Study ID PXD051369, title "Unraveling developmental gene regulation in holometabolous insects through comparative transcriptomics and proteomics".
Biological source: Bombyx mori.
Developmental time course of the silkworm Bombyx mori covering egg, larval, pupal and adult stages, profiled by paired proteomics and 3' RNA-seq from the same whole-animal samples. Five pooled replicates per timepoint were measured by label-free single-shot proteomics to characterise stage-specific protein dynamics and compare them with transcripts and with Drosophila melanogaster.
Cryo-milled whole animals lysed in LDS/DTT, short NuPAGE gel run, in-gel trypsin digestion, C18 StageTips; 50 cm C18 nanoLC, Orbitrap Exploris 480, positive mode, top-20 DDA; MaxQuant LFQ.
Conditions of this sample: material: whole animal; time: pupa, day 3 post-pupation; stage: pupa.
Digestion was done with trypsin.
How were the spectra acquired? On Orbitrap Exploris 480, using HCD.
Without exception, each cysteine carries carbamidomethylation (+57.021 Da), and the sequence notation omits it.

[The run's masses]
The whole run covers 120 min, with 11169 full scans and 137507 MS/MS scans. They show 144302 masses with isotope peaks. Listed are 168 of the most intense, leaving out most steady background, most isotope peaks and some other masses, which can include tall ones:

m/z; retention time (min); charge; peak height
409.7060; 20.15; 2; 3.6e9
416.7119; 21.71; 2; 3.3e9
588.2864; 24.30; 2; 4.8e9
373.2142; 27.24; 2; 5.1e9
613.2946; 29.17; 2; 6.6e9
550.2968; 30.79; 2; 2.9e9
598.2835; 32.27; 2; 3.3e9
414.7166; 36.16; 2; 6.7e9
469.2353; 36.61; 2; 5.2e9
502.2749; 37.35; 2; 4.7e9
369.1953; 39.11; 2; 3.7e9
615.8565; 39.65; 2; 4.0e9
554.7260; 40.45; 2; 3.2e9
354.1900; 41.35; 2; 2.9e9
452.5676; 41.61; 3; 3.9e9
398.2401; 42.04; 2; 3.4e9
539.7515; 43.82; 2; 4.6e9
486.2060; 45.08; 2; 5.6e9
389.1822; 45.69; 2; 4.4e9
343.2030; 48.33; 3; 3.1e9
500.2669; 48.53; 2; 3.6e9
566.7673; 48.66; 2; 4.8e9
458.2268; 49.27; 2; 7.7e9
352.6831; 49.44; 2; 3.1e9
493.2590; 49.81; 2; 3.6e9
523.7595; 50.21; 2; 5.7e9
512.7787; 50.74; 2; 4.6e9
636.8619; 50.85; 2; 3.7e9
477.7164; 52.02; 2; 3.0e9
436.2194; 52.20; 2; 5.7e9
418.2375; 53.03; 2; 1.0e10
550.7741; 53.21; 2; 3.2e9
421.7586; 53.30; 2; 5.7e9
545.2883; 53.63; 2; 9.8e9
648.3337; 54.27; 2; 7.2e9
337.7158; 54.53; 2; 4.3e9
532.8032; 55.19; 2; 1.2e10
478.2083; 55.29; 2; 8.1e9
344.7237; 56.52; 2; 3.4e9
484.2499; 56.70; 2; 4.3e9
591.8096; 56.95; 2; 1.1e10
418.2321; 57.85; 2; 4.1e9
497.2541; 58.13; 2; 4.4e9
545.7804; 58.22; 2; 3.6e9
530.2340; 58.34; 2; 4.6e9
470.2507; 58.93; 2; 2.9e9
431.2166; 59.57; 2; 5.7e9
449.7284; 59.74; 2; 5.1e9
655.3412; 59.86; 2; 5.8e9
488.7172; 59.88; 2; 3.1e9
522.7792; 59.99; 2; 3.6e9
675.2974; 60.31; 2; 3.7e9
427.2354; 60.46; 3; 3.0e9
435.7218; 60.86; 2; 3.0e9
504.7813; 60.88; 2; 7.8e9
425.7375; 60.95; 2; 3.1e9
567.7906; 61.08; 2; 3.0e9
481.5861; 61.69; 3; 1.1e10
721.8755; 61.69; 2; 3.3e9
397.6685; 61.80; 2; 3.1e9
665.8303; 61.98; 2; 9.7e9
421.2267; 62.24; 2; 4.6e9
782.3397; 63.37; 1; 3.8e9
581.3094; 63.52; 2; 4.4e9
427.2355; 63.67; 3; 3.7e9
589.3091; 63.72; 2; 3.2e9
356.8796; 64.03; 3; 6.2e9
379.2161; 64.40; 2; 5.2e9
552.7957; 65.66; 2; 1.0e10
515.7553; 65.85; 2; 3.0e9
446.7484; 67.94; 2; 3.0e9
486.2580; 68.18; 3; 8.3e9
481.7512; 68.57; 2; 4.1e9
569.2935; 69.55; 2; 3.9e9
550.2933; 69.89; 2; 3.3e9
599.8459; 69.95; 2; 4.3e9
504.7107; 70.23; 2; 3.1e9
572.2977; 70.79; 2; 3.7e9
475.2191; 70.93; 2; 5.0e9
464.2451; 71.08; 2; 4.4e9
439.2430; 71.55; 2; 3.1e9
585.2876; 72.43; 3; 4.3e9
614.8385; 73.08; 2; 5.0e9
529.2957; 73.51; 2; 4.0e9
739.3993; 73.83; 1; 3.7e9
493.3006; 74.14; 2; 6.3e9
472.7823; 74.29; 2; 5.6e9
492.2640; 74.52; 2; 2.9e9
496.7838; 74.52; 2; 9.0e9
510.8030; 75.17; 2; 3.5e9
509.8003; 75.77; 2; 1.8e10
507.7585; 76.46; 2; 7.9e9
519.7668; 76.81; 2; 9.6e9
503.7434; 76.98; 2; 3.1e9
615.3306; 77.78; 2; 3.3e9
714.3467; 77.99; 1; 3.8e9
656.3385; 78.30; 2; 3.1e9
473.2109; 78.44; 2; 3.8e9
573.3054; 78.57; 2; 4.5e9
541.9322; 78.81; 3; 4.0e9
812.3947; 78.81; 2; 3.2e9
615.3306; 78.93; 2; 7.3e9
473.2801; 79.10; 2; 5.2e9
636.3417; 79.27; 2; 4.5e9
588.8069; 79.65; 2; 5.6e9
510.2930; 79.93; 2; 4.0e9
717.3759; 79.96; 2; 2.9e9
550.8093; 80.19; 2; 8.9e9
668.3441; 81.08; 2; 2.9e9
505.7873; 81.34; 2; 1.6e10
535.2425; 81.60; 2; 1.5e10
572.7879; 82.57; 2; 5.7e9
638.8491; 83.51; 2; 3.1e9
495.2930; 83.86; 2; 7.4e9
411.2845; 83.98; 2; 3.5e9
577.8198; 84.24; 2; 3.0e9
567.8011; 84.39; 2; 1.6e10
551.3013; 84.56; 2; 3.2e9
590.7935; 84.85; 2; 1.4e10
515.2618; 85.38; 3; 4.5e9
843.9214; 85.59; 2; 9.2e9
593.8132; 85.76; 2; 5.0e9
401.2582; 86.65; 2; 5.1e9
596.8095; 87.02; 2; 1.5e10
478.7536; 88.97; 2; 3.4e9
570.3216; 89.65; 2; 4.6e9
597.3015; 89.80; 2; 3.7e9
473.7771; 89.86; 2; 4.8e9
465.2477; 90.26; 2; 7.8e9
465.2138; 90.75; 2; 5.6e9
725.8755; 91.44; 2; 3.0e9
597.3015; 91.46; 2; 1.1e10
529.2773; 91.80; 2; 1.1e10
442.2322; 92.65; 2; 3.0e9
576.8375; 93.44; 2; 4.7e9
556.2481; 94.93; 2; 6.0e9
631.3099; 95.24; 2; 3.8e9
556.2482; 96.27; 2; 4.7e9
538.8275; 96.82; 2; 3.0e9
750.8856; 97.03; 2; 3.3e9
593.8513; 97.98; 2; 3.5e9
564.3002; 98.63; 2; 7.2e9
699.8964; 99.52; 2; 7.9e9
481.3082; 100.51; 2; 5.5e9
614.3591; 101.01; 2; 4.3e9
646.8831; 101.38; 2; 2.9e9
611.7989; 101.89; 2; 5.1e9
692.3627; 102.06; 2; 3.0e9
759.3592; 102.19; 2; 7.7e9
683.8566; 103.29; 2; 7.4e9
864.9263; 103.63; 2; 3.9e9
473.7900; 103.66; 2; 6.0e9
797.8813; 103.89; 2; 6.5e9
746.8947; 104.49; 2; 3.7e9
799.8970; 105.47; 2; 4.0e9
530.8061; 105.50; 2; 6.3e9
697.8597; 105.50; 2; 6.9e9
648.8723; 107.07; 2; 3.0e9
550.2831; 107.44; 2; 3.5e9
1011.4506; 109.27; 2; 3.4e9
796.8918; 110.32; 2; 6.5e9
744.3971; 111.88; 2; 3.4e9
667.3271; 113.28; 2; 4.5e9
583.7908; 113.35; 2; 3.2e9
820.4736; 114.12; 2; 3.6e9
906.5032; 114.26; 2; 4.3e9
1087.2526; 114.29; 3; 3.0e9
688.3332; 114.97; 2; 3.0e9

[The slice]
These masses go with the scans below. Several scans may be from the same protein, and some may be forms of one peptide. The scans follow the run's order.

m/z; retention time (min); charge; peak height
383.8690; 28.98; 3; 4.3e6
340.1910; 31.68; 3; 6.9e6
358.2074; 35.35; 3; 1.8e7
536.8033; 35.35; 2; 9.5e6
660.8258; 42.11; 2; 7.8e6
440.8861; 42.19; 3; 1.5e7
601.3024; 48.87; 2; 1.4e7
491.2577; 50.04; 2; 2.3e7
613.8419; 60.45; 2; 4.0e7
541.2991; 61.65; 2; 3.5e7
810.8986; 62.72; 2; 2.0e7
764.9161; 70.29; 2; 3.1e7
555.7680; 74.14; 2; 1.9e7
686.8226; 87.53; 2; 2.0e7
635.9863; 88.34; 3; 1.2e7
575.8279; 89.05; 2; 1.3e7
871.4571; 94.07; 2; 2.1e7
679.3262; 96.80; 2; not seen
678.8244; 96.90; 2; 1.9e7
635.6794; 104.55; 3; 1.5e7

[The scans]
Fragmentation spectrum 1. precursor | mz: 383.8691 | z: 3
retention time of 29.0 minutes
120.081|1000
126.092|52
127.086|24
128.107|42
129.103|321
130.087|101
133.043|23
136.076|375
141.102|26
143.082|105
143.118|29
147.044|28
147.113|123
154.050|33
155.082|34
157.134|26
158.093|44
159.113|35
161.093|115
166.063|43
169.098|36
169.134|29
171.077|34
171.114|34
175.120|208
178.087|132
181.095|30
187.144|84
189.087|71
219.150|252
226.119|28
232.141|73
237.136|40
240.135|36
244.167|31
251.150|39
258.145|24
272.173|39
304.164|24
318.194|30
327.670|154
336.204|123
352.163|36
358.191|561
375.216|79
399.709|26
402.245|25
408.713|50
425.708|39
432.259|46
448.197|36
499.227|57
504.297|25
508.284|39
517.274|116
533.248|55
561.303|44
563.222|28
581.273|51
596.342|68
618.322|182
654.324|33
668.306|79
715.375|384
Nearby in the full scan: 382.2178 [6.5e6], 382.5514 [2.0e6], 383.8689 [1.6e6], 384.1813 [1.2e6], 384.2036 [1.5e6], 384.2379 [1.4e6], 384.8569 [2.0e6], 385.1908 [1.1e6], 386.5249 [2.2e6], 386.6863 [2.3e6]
Proposed sequence: FVSTPGEKER
Est. probability: 0.99
From: DE-cadherin (A0A8R2DNZ3)
Peak labels: 120.081 immonium F, 127.086 internal PG-CO, 155.082 internal PG, 158.093 y1-NH3, 161.093 internal ST-CO, 171.077 internal ST-H2O, 175.120 y1, 189.087 internal ST, 219.150 a2, 240.135 internal EK-H2O, 258.145 internal EK, 304.164 y2, 358.191 y6^2+, 399.709 y7-H2O^2+, 408.713 y7^2+, 432.259 y3, 561.303 y4, 618.322 y5, 715.375 y6

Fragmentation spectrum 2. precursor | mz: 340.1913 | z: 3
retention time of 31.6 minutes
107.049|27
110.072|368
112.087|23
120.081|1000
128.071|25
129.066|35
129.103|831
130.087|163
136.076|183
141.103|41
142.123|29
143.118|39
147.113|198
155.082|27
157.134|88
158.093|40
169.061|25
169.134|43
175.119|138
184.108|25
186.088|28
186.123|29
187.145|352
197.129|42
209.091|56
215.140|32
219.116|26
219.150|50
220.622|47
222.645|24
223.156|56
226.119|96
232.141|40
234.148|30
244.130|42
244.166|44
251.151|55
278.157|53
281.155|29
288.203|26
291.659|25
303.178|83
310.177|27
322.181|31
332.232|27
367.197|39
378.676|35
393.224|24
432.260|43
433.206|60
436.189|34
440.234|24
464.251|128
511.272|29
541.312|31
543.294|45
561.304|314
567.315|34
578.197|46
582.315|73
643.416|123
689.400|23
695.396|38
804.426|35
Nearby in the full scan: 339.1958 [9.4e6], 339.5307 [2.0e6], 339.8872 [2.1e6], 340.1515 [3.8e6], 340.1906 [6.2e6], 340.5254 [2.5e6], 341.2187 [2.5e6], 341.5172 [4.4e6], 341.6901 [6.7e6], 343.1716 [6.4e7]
Proposed sequence: TIDKPPGYK
Est. probability: 0.99
From: DE-cadherin (A0A8R2DNZ3)
Peak labels: 129.103 y1-H2O, 130.087 y1-NH3, 136.076 immonium Y, 147.113 y1, 187.145 a2, 197.129 b2-H2O, 215.140 b2, 281.155 y5^2+, 310.177 y2, 367.197 y3, 464.251 y4, 561.304 y5, 689.400 y6, 804.426 y7

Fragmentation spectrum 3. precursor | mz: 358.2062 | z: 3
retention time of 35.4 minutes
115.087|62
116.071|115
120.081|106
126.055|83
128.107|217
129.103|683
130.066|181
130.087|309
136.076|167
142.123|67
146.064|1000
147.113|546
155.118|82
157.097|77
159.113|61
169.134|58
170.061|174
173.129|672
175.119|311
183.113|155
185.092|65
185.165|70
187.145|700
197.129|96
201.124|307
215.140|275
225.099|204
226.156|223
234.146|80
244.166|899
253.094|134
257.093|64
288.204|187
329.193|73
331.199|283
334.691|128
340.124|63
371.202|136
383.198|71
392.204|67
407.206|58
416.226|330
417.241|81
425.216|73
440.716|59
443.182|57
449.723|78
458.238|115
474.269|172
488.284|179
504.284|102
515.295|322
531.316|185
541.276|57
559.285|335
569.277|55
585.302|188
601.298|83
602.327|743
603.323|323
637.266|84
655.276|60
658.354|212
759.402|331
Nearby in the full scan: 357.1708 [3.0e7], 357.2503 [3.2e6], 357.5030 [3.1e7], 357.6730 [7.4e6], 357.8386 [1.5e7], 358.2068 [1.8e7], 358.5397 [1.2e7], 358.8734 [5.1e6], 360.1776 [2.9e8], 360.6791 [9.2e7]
Proposed sequence: VTLTVTSHSK
Est. probability: 0.99
From: DE-cadherin (A0A8R2DNZ3)
Peak labels: 129.103 y1-H2O, 130.087 y1-NH3, 147.113 y1, 173.129 a2, 183.113 b2-H2O, 201.124 b2, 234.146 y2, 371.202 y3, 425.216 internal VTSH, 458.238 y4, 541.276 y5-H2O, 559.285 y5, 658.354 y6, 759.402 y7

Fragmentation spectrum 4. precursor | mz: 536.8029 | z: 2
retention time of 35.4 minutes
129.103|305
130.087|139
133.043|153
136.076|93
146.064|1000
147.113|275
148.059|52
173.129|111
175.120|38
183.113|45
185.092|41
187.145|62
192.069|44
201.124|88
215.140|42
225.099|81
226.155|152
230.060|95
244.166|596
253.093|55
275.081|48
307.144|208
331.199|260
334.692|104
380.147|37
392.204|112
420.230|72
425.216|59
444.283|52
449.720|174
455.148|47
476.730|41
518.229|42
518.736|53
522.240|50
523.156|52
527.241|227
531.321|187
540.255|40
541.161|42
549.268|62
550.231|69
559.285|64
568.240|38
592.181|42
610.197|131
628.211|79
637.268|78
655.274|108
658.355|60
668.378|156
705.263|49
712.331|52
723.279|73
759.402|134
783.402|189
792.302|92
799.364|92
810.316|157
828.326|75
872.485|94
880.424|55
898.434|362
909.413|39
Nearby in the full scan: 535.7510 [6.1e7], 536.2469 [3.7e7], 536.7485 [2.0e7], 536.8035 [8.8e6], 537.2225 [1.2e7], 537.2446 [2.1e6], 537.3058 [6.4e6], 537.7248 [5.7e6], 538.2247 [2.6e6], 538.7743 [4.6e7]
The same neutral mass as scan 3, at another charge and at about the same time. Recurring here: that scan's b2, y1, y5, y6 and y7.
Proposed sequence: VTLTVTSHSK
Est. probability: 0.90
From: DE-cadherin (A0A8R2DNZ3)
Peak labels: 129.103 y1-H2O, 130.087 y1-NH3, 147.113 y1, 173.129 a2, 183.113 b2-H2O, 201.124 b2, 559.285 y5, 658.355 y6, 759.402 y7, 872.485 y8
Probably mixed in: CNSYEICK, 2+, precursor 537.23. Ions: 275.081 b2, 307.144 y2, 420.230 y3, 549.268 y4, 712.331 y5, 799.364 y6

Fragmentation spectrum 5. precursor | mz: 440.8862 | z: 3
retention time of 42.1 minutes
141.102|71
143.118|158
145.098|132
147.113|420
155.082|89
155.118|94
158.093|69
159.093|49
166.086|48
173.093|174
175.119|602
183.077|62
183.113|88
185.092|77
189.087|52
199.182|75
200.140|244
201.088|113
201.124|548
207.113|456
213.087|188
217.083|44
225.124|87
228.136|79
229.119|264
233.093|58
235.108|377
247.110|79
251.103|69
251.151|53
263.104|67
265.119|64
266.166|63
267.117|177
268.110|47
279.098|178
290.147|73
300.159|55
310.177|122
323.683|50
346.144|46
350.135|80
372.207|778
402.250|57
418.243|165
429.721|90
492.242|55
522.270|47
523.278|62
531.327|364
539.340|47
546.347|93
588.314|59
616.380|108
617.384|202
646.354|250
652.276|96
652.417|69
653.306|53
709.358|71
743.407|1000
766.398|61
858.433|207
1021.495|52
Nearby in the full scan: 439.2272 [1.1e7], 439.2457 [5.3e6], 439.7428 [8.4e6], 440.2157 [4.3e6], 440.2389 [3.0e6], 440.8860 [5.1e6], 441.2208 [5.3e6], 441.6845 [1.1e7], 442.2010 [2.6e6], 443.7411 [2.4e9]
Proposed sequence: VEAYDPDIKDR
Est. probability: 0.99
From: DE-cadherin (A0A8R2DNZ3)
Peak labels: 158.093 y1-NH3, 173.093 internal EA-CO, 175.119 y1, 183.077 internal EA-H2O, 185.092 internal DP-CO, 201.088 internal EA, 201.124 a2, 207.113 internal AY-CO, 213.087 internal DP, 229.119 b2, 235.108 internal AY, 251.103 internal YD-CO, 266.166 y4^2+, 279.098 internal YD, 290.147 y2, 300.159 b3, 323.683 y5^2+, 350.135 internal AYD, 372.207 y6^2+, 418.243 y3, 429.721 y7^2+, 531.327 y4, 646.354 y5, 743.407 y6, 858.433 y7, 1021.495 y8

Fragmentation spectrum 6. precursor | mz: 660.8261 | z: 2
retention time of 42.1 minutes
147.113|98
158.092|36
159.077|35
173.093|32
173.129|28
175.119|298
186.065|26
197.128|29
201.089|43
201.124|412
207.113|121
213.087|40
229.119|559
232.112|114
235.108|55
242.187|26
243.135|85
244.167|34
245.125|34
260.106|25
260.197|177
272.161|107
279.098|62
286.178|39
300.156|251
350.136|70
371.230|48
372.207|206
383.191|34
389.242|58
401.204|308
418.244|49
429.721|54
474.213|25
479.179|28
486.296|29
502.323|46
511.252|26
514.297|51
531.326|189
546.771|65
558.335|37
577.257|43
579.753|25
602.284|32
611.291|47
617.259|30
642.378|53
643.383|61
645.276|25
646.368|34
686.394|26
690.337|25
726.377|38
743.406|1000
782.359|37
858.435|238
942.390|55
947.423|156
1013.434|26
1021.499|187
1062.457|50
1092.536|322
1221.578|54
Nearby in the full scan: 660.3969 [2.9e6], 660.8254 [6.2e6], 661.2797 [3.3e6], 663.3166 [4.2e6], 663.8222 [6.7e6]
Same neutral mass as scan 5, at another charge and at about the same time. Recurring here: that scan's y1, y3, y4, y6, y6^2+, y7, y7^2+ and y8.
Proposed sequence: VEAYDPDIKDR
Est. probability: 0.99
From: DE-cadherin (A0A8R2DNZ3)
Peak labels: 158.092 y1-NH3, 173.093 internal EA-CO, 175.119 y1, 201.089 internal EA, 201.124 a2, 207.113 internal AY-CO, 213.087 internal DP, 229.119 b2, 235.108 internal AY, 242.187 internal IK, 272.161 a3, 279.098 internal YD, 300.156 b3, 350.136 internal AYD, 372.207 y6^2+, 418.244 y3, 429.721 y7^2+, 479.179 internal EAYD, 511.252 y8^2+, 514.297 y4-NH3, 531.326 y4, 546.771 y9^2+, 602.284 y10-H2O^2+, 611.291 y10^2+, 726.377 y6-NH3, 743.406 y6, 858.435 y7, 1021.499 y8, 1092.536 y9, 1221.578 y10

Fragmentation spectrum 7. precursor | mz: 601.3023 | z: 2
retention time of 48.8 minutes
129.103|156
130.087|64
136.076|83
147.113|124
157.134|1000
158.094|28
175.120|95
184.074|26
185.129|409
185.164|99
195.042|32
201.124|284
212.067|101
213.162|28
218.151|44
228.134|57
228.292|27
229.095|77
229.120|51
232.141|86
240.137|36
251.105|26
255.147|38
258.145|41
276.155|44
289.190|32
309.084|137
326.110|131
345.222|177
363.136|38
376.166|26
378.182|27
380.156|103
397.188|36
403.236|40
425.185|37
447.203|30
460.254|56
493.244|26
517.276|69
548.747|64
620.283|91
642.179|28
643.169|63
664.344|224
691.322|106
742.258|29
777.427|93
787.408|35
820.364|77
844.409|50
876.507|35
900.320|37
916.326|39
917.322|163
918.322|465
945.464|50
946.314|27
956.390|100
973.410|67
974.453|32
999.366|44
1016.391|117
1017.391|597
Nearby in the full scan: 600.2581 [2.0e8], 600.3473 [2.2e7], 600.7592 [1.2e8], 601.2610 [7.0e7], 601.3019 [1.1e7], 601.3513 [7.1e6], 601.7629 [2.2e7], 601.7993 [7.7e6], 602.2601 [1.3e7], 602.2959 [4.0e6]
Proposed sequence: none found

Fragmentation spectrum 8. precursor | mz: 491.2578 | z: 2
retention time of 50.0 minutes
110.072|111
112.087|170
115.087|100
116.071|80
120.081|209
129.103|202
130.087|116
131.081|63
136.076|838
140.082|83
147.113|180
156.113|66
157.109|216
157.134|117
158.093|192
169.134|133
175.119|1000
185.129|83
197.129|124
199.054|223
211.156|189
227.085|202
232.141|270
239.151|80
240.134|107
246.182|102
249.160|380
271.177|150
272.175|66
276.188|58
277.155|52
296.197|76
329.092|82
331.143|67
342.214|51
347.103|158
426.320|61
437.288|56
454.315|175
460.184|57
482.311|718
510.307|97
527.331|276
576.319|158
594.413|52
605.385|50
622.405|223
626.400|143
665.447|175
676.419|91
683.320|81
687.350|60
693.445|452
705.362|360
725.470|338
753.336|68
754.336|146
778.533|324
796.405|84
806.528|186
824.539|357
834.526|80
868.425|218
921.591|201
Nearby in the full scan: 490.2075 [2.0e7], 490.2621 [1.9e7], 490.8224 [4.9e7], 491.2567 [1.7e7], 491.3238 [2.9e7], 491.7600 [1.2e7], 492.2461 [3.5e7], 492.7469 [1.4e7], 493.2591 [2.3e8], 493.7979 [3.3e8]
Proposed sequence: LYEGCIVK
Est. probability: 0.99
From: DE-cadherin (A0A8R2DNZ3)
Peak labels: 129.103 y1-H2O, 130.087 y1-NH3, 136.076 immonium Y, 147.113 y1, 246.182 y2, 249.160 a2, 277.155 b2, 329.092 internal EGC-H2O, 331.143 internal GCI, 347.103 internal EGC, 460.184 internal EGCI, 576.319 y5, 687.350 y6-H2O, 705.362 y6, 868.425 y7
Probably mixed in: RVVVPAALR, 2+, precursor 490.82. Ions: 175.119 y1, 454.315 b4, 527.331 y5, 622.405 b6, 626.400 y6, 693.445 b7, 725.470 y7, 806.528 b8, 824.539 y8

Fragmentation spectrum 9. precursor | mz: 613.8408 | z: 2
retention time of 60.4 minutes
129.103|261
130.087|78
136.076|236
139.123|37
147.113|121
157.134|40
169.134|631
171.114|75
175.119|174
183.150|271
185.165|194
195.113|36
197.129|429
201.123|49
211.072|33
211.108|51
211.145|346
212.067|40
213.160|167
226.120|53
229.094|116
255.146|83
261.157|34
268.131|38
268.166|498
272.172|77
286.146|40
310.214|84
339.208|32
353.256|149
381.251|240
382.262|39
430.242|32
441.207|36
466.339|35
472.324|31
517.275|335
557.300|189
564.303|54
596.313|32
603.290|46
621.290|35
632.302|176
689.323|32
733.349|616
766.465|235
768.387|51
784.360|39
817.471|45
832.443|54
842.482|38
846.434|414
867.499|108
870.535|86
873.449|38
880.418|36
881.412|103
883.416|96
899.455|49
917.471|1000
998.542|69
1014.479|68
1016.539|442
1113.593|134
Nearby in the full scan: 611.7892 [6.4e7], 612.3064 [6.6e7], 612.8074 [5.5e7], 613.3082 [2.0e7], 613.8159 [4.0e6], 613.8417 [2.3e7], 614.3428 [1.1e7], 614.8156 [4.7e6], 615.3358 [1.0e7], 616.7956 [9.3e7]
Proposed sequence: IPVAITDSGTPR
Est. probability: 0.99
From: DE-cadherin (A0A8R2DNZ3)
Peak labels: 169.134 internal PV-CO, 171.114 internal VA, 175.119 y1, 183.150 a2, 197.129 internal PV, 211.145 b2, 255.146 y2-NH3, 268.166 internal PVA, 272.172 y2, 310.214 b3, 353.256 a4, 381.251 b4, 430.242 y4, 517.275 y5, 557.300 y11^2+, 632.302 y6, 733.349 y7, 846.434 y8, 899.455 y9-H2O, 917.471 y9, 1016.539 y10, 1113.593 y11

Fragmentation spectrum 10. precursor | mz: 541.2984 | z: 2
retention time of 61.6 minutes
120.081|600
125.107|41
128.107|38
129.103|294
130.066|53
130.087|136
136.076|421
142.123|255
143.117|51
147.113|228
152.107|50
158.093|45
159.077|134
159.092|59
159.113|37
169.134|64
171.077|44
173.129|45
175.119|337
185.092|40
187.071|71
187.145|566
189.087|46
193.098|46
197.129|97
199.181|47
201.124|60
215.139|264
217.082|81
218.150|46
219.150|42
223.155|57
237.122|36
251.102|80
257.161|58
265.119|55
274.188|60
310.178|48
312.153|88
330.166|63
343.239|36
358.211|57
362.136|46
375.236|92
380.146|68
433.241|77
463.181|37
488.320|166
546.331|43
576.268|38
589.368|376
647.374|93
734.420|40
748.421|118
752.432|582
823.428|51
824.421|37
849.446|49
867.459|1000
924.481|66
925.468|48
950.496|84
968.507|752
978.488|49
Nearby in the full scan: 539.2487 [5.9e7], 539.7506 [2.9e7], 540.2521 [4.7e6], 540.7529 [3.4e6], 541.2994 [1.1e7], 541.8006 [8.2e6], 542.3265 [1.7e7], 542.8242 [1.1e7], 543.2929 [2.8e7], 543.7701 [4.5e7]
Proposed sequence: ITDYTLTVR
Est. probability: 0.99
From: DE-cadherin (A0A8R2DNZ3)
Peak labels: 136.076 immonium Y, 158.093 y1-NH3, 173.129 internal TV-CO, 175.119 y1, 187.145 a2, 189.087 internal TD-CO, 197.129 b2-H2O, 201.124 internal TV, 215.139 b2, 217.082 internal TD, 237.122 internal YT-CO, 257.161 y2-NH3, 265.119 internal YT, 274.188 y2, 312.153 b3-H2O, 330.166 b3, 358.211 y3-NH3, 362.136 internal TDY-H2O, 375.236 y3, 380.146 internal TDY, 488.320 y4, 576.268 b5-H2O, 589.368 y5, 734.420 y6-H2O, 752.432 y6, 849.446 y7-H2O, 867.459 y7, 950.496 y8-H2O, 968.507 y8

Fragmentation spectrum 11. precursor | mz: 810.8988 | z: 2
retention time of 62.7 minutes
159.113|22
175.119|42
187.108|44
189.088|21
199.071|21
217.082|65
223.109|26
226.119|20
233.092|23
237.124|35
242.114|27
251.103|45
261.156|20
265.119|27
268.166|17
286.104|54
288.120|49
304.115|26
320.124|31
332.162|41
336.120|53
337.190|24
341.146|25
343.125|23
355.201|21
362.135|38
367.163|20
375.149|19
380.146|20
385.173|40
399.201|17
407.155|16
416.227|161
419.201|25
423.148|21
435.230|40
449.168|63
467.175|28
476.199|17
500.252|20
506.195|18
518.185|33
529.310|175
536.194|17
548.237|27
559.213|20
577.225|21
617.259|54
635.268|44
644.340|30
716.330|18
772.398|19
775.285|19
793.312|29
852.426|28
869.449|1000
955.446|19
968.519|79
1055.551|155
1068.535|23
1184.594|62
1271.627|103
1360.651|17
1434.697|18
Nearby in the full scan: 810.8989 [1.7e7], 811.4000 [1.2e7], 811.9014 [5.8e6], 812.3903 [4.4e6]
Proposed sequence: VSYSESVPQDLPSGR
Est. probability: 0.99
From: DE-cadherin (A0A8R2DNZ3)
Peak labels: 159.113 a2, 175.119 y1, 187.108 b2, 189.088 internal SE-CO, 199.071 internal SE-H2O, 217.082 internal SE, 223.109 internal SY-CO, 226.119 internal PQ, 233.092 internal SY-H2O, 242.114 internal PSG, 251.103 internal SY, 286.104 internal SES-H2O, 304.115 internal SES, 332.162 b3-H2O, 341.146 internal PQD, 355.201 internal LPSG, 362.135 internal YSE-H2O, 380.146 internal YSE, 399.201 y4-NH3, 416.227 y4, 435.230 y8^2+, 529.310 y5, 548.237 b5-H2O, 635.268 b6-H2O, 644.340 y6, 772.398 y7, 852.426 y8-NH3, 869.449 y8, 968.519 y9, 1055.551 y10, 1184.594 y11, 1271.627 y12, 1434.697 y13

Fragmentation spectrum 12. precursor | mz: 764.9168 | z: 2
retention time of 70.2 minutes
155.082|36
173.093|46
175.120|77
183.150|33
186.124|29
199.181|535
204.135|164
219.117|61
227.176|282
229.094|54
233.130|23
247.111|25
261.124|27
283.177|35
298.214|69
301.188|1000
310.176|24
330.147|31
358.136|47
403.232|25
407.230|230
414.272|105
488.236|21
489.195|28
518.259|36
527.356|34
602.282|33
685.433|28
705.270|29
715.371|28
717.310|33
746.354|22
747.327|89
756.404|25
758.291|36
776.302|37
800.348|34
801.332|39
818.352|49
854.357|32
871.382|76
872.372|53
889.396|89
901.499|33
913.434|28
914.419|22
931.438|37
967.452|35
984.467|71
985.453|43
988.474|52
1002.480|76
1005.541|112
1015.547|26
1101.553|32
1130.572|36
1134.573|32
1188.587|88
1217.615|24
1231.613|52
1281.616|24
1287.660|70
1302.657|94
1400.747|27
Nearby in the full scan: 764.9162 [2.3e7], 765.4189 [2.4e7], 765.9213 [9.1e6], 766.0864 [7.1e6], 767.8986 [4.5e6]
Proposed sequence: IIATDNSESALIPGK
Est. probability: 0.99
From: DE-cadherin (A0A8R2DNZ3)
Peak labels: 155.082 internal PG, 173.093 internal AT, 186.124 y2-H2O, 199.181 a2, 204.135 y2, 227.176 b2, 283.177 y3-H2O, 298.214 b3, 301.188 y3, 414.272 y4, 527.356 y5, 685.433 y7, 756.404 parent-NH3^2+, 901.499 y9, 913.434 b9-H2O, 914.419 b9-NH3, 931.438 b9, 984.467 b10-H2O, 985.453 b10-NH3, 1002.480 b10, 1015.547 y10, 1130.572 y11, 1231.613 y12, 1302.657 y13

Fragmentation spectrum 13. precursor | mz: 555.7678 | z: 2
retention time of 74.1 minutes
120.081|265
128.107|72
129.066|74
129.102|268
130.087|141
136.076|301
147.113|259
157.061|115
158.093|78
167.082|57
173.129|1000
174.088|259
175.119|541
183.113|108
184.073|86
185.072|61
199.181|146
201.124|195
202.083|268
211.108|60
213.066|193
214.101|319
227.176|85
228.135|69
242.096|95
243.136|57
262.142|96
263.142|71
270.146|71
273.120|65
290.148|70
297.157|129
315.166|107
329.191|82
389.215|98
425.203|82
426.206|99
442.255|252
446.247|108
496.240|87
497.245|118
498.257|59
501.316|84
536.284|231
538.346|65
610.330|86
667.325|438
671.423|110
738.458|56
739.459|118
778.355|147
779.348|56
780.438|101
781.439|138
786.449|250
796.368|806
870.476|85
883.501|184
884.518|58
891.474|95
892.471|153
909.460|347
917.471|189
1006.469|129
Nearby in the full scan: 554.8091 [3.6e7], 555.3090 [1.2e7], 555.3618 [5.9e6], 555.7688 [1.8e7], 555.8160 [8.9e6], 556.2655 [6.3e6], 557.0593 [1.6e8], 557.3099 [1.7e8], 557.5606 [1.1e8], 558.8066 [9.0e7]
Proposed sequence: NSIEMFVDR
Est. probability: 0.99
From: DE-cadherin (A0A8R2DNZ3)
Peak labels: 120.081 immonium F, 158.093 y1-NH3, 174.088 a2, 175.119 y1, 184.073 b2-H2O, 202.083 b2, 273.120 y2-NH3, 290.148 y2, 297.157 b3-H2O, 315.166 b3, 389.215 y3, 536.284 y4, 667.325 y5, 778.355 y6-H2O, 779.348 y6-NH3, 796.368 y6, 909.460 y7

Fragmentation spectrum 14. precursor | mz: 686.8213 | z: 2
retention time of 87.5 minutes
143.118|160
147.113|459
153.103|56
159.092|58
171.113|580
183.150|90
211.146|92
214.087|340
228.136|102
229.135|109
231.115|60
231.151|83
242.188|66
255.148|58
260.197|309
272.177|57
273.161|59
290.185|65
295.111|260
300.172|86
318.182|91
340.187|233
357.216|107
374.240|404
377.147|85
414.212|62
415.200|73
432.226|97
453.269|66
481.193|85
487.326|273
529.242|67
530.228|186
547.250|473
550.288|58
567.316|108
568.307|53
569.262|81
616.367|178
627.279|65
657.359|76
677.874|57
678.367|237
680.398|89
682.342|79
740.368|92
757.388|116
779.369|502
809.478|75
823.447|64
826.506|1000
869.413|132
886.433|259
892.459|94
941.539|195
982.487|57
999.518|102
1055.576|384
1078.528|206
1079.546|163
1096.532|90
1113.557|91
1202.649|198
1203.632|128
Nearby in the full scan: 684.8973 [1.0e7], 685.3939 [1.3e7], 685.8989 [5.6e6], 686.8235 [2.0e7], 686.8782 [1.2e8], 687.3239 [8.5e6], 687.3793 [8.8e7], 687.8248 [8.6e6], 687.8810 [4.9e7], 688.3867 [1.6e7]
Proposed sequence: FM[Oxidation]WLPSYEQR
Est. probability: 0.90
From: DE-cadherin (A0A8R2DNZ3)
Peak labels: 159.092 immonium W, 231.115 b2-CH4SO, 295.111 b2, 414.212 y3-H2O, 415.200 y3-NH3, 432.226 y3, 481.193 b3, 779.369 y6, 892.459 y7, 1078.528 y8

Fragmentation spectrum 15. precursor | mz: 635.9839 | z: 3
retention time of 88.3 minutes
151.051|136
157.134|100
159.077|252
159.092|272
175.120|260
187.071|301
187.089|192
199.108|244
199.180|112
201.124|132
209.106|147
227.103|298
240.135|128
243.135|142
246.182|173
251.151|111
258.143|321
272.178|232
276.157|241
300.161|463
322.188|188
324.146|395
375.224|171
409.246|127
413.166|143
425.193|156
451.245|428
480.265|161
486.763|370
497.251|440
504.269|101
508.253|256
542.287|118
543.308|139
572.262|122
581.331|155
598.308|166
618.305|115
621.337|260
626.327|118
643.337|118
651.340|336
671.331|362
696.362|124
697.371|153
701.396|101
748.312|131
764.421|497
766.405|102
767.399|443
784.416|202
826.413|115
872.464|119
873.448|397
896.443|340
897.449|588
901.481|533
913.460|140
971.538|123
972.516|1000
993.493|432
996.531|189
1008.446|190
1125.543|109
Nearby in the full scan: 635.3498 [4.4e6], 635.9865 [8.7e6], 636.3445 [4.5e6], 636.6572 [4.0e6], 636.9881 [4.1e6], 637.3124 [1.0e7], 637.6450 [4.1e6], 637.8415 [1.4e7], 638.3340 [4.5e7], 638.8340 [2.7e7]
Proposed sequence: WHTFVLEPEADTAYVK
Est. probability: 0.99
From: DE-cadherin (A0A8R2DNZ3)
Peak labels: 159.092 immonium W, 246.182 y2, 324.146 b2, 409.246 y3, 413.166 internal PEAD, 425.193 b3, 497.251 y9^2+, 572.262 b4, 581.331 y5, 618.305 y11^2+, 643.337 a5, 671.331 b5, 696.362 y6, 766.405 b6-H2O, 767.399 y7, 784.416 b6, 896.443 y8, 913.460 b7, 993.493 y9

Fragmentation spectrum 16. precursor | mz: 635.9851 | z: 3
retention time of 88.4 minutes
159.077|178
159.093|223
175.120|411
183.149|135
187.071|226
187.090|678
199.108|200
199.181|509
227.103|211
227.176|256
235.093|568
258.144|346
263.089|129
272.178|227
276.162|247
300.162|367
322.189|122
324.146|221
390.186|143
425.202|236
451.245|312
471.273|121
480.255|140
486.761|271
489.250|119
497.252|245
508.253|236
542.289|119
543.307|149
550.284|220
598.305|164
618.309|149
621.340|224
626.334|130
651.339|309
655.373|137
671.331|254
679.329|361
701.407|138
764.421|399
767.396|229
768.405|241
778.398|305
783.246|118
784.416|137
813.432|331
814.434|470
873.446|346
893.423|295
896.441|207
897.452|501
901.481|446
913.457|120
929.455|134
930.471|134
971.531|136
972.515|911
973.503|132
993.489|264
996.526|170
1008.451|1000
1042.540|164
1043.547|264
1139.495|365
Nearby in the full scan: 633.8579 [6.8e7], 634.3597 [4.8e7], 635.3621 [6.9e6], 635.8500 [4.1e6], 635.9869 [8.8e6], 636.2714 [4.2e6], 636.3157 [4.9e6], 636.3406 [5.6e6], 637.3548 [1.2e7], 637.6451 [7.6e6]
Same precursor as scan 15 and at about the same time. The peaks in common include that scan's b5, b6, b7, y7, y8, y9, y9^2+ and y11^2+.
Proposed sequence: WHTFVLEPEADTAYVK
Est. probability: 0.90
From: DE-cadherin (A0A8R2DNZ3)
Peak labels: 159.093 immonium W, 324.146 b2, 497.252 y9^2+, 618.309 y11^2+, 671.331 b5, 679.329 y6-NH3, 767.396 y7, 784.416 b6, 896.441 y8, 913.457 b7, 993.489 y9

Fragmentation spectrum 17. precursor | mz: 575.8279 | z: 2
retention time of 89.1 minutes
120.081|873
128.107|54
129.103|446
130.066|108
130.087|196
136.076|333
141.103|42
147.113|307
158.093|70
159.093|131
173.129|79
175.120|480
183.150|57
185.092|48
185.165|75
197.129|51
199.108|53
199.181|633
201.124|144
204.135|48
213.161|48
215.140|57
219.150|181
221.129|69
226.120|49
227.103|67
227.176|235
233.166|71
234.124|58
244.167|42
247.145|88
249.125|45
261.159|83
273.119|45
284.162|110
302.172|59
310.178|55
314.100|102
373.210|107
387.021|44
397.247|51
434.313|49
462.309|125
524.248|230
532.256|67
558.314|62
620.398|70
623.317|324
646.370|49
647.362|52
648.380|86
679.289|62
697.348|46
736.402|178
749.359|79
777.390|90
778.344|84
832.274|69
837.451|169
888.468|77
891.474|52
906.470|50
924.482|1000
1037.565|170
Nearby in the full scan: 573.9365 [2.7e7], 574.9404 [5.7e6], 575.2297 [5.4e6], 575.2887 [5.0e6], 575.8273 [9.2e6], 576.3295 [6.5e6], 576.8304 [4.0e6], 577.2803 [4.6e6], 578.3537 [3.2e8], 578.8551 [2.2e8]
Proposed sequence: ILSTLVSFDR
Est. probability: 0.99
From: DE-cadherin (A0A8R2DNZ3)
Peak labels: 120.081 immonium F, 158.093 y1-NH3, 173.129 internal LS-CO, 175.120 y1, 185.165 internal LV-CO, 197.129 internal TL-H2O, 199.181 a2, 201.124 internal LS, 213.161 internal LV, 215.140 internal TL, 227.176 b2, 273.119 y2-NH3, 284.162 internal LST-H2O, 302.172 internal LST, 397.247 b4-H2O, 524.248 y4, 623.317 y5, 736.402 y6, 837.451 y7, 906.470 y8-H2O, 924.482 y8, 1037.565 y9

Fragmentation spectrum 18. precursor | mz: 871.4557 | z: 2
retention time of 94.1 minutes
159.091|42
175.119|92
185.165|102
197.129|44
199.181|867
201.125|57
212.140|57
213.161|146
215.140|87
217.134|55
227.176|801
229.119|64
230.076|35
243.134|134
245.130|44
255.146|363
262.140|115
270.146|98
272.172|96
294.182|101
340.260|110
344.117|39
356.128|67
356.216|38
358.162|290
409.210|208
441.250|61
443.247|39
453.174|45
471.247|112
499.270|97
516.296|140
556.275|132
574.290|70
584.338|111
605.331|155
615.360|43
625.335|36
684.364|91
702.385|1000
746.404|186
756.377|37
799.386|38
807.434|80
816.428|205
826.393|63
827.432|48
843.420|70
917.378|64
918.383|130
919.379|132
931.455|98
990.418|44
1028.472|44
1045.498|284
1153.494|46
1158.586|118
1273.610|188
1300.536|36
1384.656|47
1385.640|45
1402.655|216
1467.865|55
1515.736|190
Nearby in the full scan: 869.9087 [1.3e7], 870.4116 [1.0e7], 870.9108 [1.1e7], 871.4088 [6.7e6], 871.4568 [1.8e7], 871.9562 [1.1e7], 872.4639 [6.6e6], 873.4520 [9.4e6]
Proposed sequence: IIIEDINDNPPVFDK
Est. probability: 0.99
From: DE-cadherin (A0A8R2DNZ3)
Peak labels: 197.129 internal PV, 199.181 a2, 201.125 internal DI-CO, 215.140 internal IE-CO, 227.176 b2, 229.119 internal DI, 230.076 internal ND, 243.134 internal IE, 262.140 y2, 294.182 internal PPV, 340.260 b3, 358.162 internal IED, 409.210 y3, 441.250 internal PPVF, 471.247 internal IIED, 556.275 internal PPVFD, 605.331 y5, 702.385 y6, 816.428 y7, 931.455 y8, 1028.472 y9-NH3, 1045.498 y9, 1158.586 y10, 1273.610 y11, 1402.655 y12, 1515.736 y13

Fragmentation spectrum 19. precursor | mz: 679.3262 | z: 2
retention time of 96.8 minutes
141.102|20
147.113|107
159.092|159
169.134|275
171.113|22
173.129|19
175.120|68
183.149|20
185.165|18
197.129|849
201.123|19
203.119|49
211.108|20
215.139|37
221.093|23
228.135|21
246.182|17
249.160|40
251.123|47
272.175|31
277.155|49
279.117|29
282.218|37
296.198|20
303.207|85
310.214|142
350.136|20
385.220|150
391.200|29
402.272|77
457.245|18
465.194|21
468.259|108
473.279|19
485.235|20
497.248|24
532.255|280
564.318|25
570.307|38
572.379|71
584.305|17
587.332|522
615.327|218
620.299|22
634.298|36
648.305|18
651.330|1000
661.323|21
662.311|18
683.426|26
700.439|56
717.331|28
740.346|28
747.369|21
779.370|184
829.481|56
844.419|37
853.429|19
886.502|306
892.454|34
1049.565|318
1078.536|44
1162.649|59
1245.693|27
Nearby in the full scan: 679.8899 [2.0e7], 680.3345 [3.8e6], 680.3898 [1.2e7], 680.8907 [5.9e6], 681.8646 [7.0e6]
Proposed sequence: FMWLPSYEQR selected as M+1
Est. probability: 0.50
From: DE-cadherin (A0A8R2DNZ3), if the peptide is right
Peak labels: 159.092 immonium W, 175.120 y1, 251.123 a2, 279.117 b2, 465.194 b3, 779.370 y6, 892.454 y7, 1078.536 y8

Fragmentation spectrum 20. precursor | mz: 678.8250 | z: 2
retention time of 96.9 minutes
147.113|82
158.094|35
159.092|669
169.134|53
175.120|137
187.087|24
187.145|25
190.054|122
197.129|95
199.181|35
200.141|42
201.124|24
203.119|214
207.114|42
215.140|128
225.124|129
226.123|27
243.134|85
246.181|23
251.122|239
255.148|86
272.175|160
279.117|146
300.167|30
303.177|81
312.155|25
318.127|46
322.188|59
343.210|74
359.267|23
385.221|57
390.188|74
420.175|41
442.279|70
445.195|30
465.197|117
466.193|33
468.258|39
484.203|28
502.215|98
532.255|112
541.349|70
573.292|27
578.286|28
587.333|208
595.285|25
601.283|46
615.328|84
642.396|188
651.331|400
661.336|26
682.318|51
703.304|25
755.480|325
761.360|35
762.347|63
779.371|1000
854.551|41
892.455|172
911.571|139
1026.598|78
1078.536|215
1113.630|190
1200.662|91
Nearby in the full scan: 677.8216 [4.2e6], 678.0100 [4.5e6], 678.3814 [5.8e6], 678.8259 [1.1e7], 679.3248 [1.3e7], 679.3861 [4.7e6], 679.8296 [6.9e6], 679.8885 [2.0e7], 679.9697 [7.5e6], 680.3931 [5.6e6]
Against scan 14, the neutral mass is about 15.99 Da lighter. The peaks in common include that scan's y6, y7 and y8. Moved by the same mass: scan 14's b2 to 279.117, b3 to 465.197.
Proposed sequence: FMWLPSYEQR
Est. probability: 0.99
From: DE-cadherin (A0A8R2DNZ3)
Peak labels: 158.094 y1-NH3, 159.092 immonium W, 175.120 y1, 251.122 a2, 279.117 b2, 303.177 y2, 318.127 internal MW, 390.188 y6^2+, 465.197 b3, 578.286 b4, 595.285 y4, 682.318 y5, 761.360 y6-H2O, 762.347 y6-NH3, 779.371 y6, 892.455 y7, 1078.536 y8

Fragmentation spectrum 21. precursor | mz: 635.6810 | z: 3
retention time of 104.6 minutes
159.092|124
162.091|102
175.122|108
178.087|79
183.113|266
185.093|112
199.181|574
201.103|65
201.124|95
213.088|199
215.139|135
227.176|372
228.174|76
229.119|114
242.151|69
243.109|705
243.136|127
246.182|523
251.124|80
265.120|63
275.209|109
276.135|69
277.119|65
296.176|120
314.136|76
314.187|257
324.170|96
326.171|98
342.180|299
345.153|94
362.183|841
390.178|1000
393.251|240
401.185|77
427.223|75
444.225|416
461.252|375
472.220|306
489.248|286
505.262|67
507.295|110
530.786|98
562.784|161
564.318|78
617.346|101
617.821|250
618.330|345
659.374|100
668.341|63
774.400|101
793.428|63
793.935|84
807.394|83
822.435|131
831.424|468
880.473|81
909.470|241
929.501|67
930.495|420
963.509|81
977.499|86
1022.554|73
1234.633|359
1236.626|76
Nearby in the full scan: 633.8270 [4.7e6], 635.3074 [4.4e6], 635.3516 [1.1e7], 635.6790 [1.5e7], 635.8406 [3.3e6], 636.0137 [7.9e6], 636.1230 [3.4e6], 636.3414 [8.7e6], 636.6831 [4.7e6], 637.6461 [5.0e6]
Proposed sequence: LLLETTPDISGFLDDKK
Est. probability: 0.99
From: DE-cadherin (A0A8R2DNZ3)
Peak labels: 199.181 a2, 227.176 b2, 275.209 y2, 314.136 internal TPD, 326.171 internal PDI, 427.223 internal TPDI, 505.262 y4, 617.821 y11^2+, 668.341 y12^2+, 822.435 y7, 831.424 y15-NH3^2+, 909.470 y8, 1022.554 y9, 1234.633 y11

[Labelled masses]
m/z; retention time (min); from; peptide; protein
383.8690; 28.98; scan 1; FVSTPGEKER; DE-cadherin (A0A8R2DNZ3)
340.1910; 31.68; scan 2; TIDKPPGYK; DE-cadherin (A0A8R2DNZ3)
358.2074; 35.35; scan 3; VTLTVTSHSK; DE-cadherin (A0A8R2DNZ3)
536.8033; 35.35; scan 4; VTLTVTSHSK; DE-cadherin (A0A8R2DNZ3)
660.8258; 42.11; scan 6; VEAYDPDIKDR; DE-cadherin (A0A8R2DNZ3)
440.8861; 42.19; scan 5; VEAYDPDIKDR; DE-cadherin (A0A8R2DNZ3)
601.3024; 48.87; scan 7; unknown; -
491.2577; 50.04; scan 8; LYEGCIVK; DE-cadherin (A0A8R2DNZ3)
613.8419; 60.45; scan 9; IPVAITDSGTPR; DE-cadherin (A0A8R2DNZ3)
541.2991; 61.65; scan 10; ITDYTLTVR; DE-cadherin (A0A8R2DNZ3)
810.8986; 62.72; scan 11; VSYSESVPQDLPSGR; DE-cadherin (A0A8R2DNZ3)
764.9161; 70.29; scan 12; IIATDNSESALIPGK; DE-cadherin (A0A8R2DNZ3)
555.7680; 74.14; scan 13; NSIEMFVDR; DE-cadherin (A0A8R2DNZ3)
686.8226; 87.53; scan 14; FM[Oxidation]WLPSYEQR; DE-cadherin (A0A8R2DNZ3)
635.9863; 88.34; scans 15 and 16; WHTFVLEPEADTAYVK; DE-cadherin (A0A8R2DNZ3)
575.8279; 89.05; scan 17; ILSTLVSFDR; DE-cadherin (A0A8R2DNZ3)
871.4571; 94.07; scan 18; IIIEDINDNPPVFDK; DE-cadherin (A0A8R2DNZ3)
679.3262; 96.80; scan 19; FMWLPSYEQR selected as M+1 (only a guess); DE-cadherin (A0A8R2DNZ3), if the peptide is right
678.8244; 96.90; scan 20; FMWLPSYEQR; DE-cadherin (A0A8R2DNZ3)
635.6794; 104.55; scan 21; LLLETTPDISGFLDDKK; DE-cadherin (A0A8R2DNZ3)

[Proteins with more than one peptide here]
- Scans 1, 2, 3, 4, 5, 6, 8, 9, 10, 11, 12, 13, 14, 15, 16, 17, 18, 20 and 21: 15 peptides of DE-cadherin (A0A8R2DNZ3). These scans cover residues 114-123, 172-201, 247-255, 341-356, 366-374, 474-488, 624-642, 780-789, 797-808, 866-875, 1139-1148, 1214-1222 and 1398-1414 of its 1490 residues. Scan 19 may belong here too.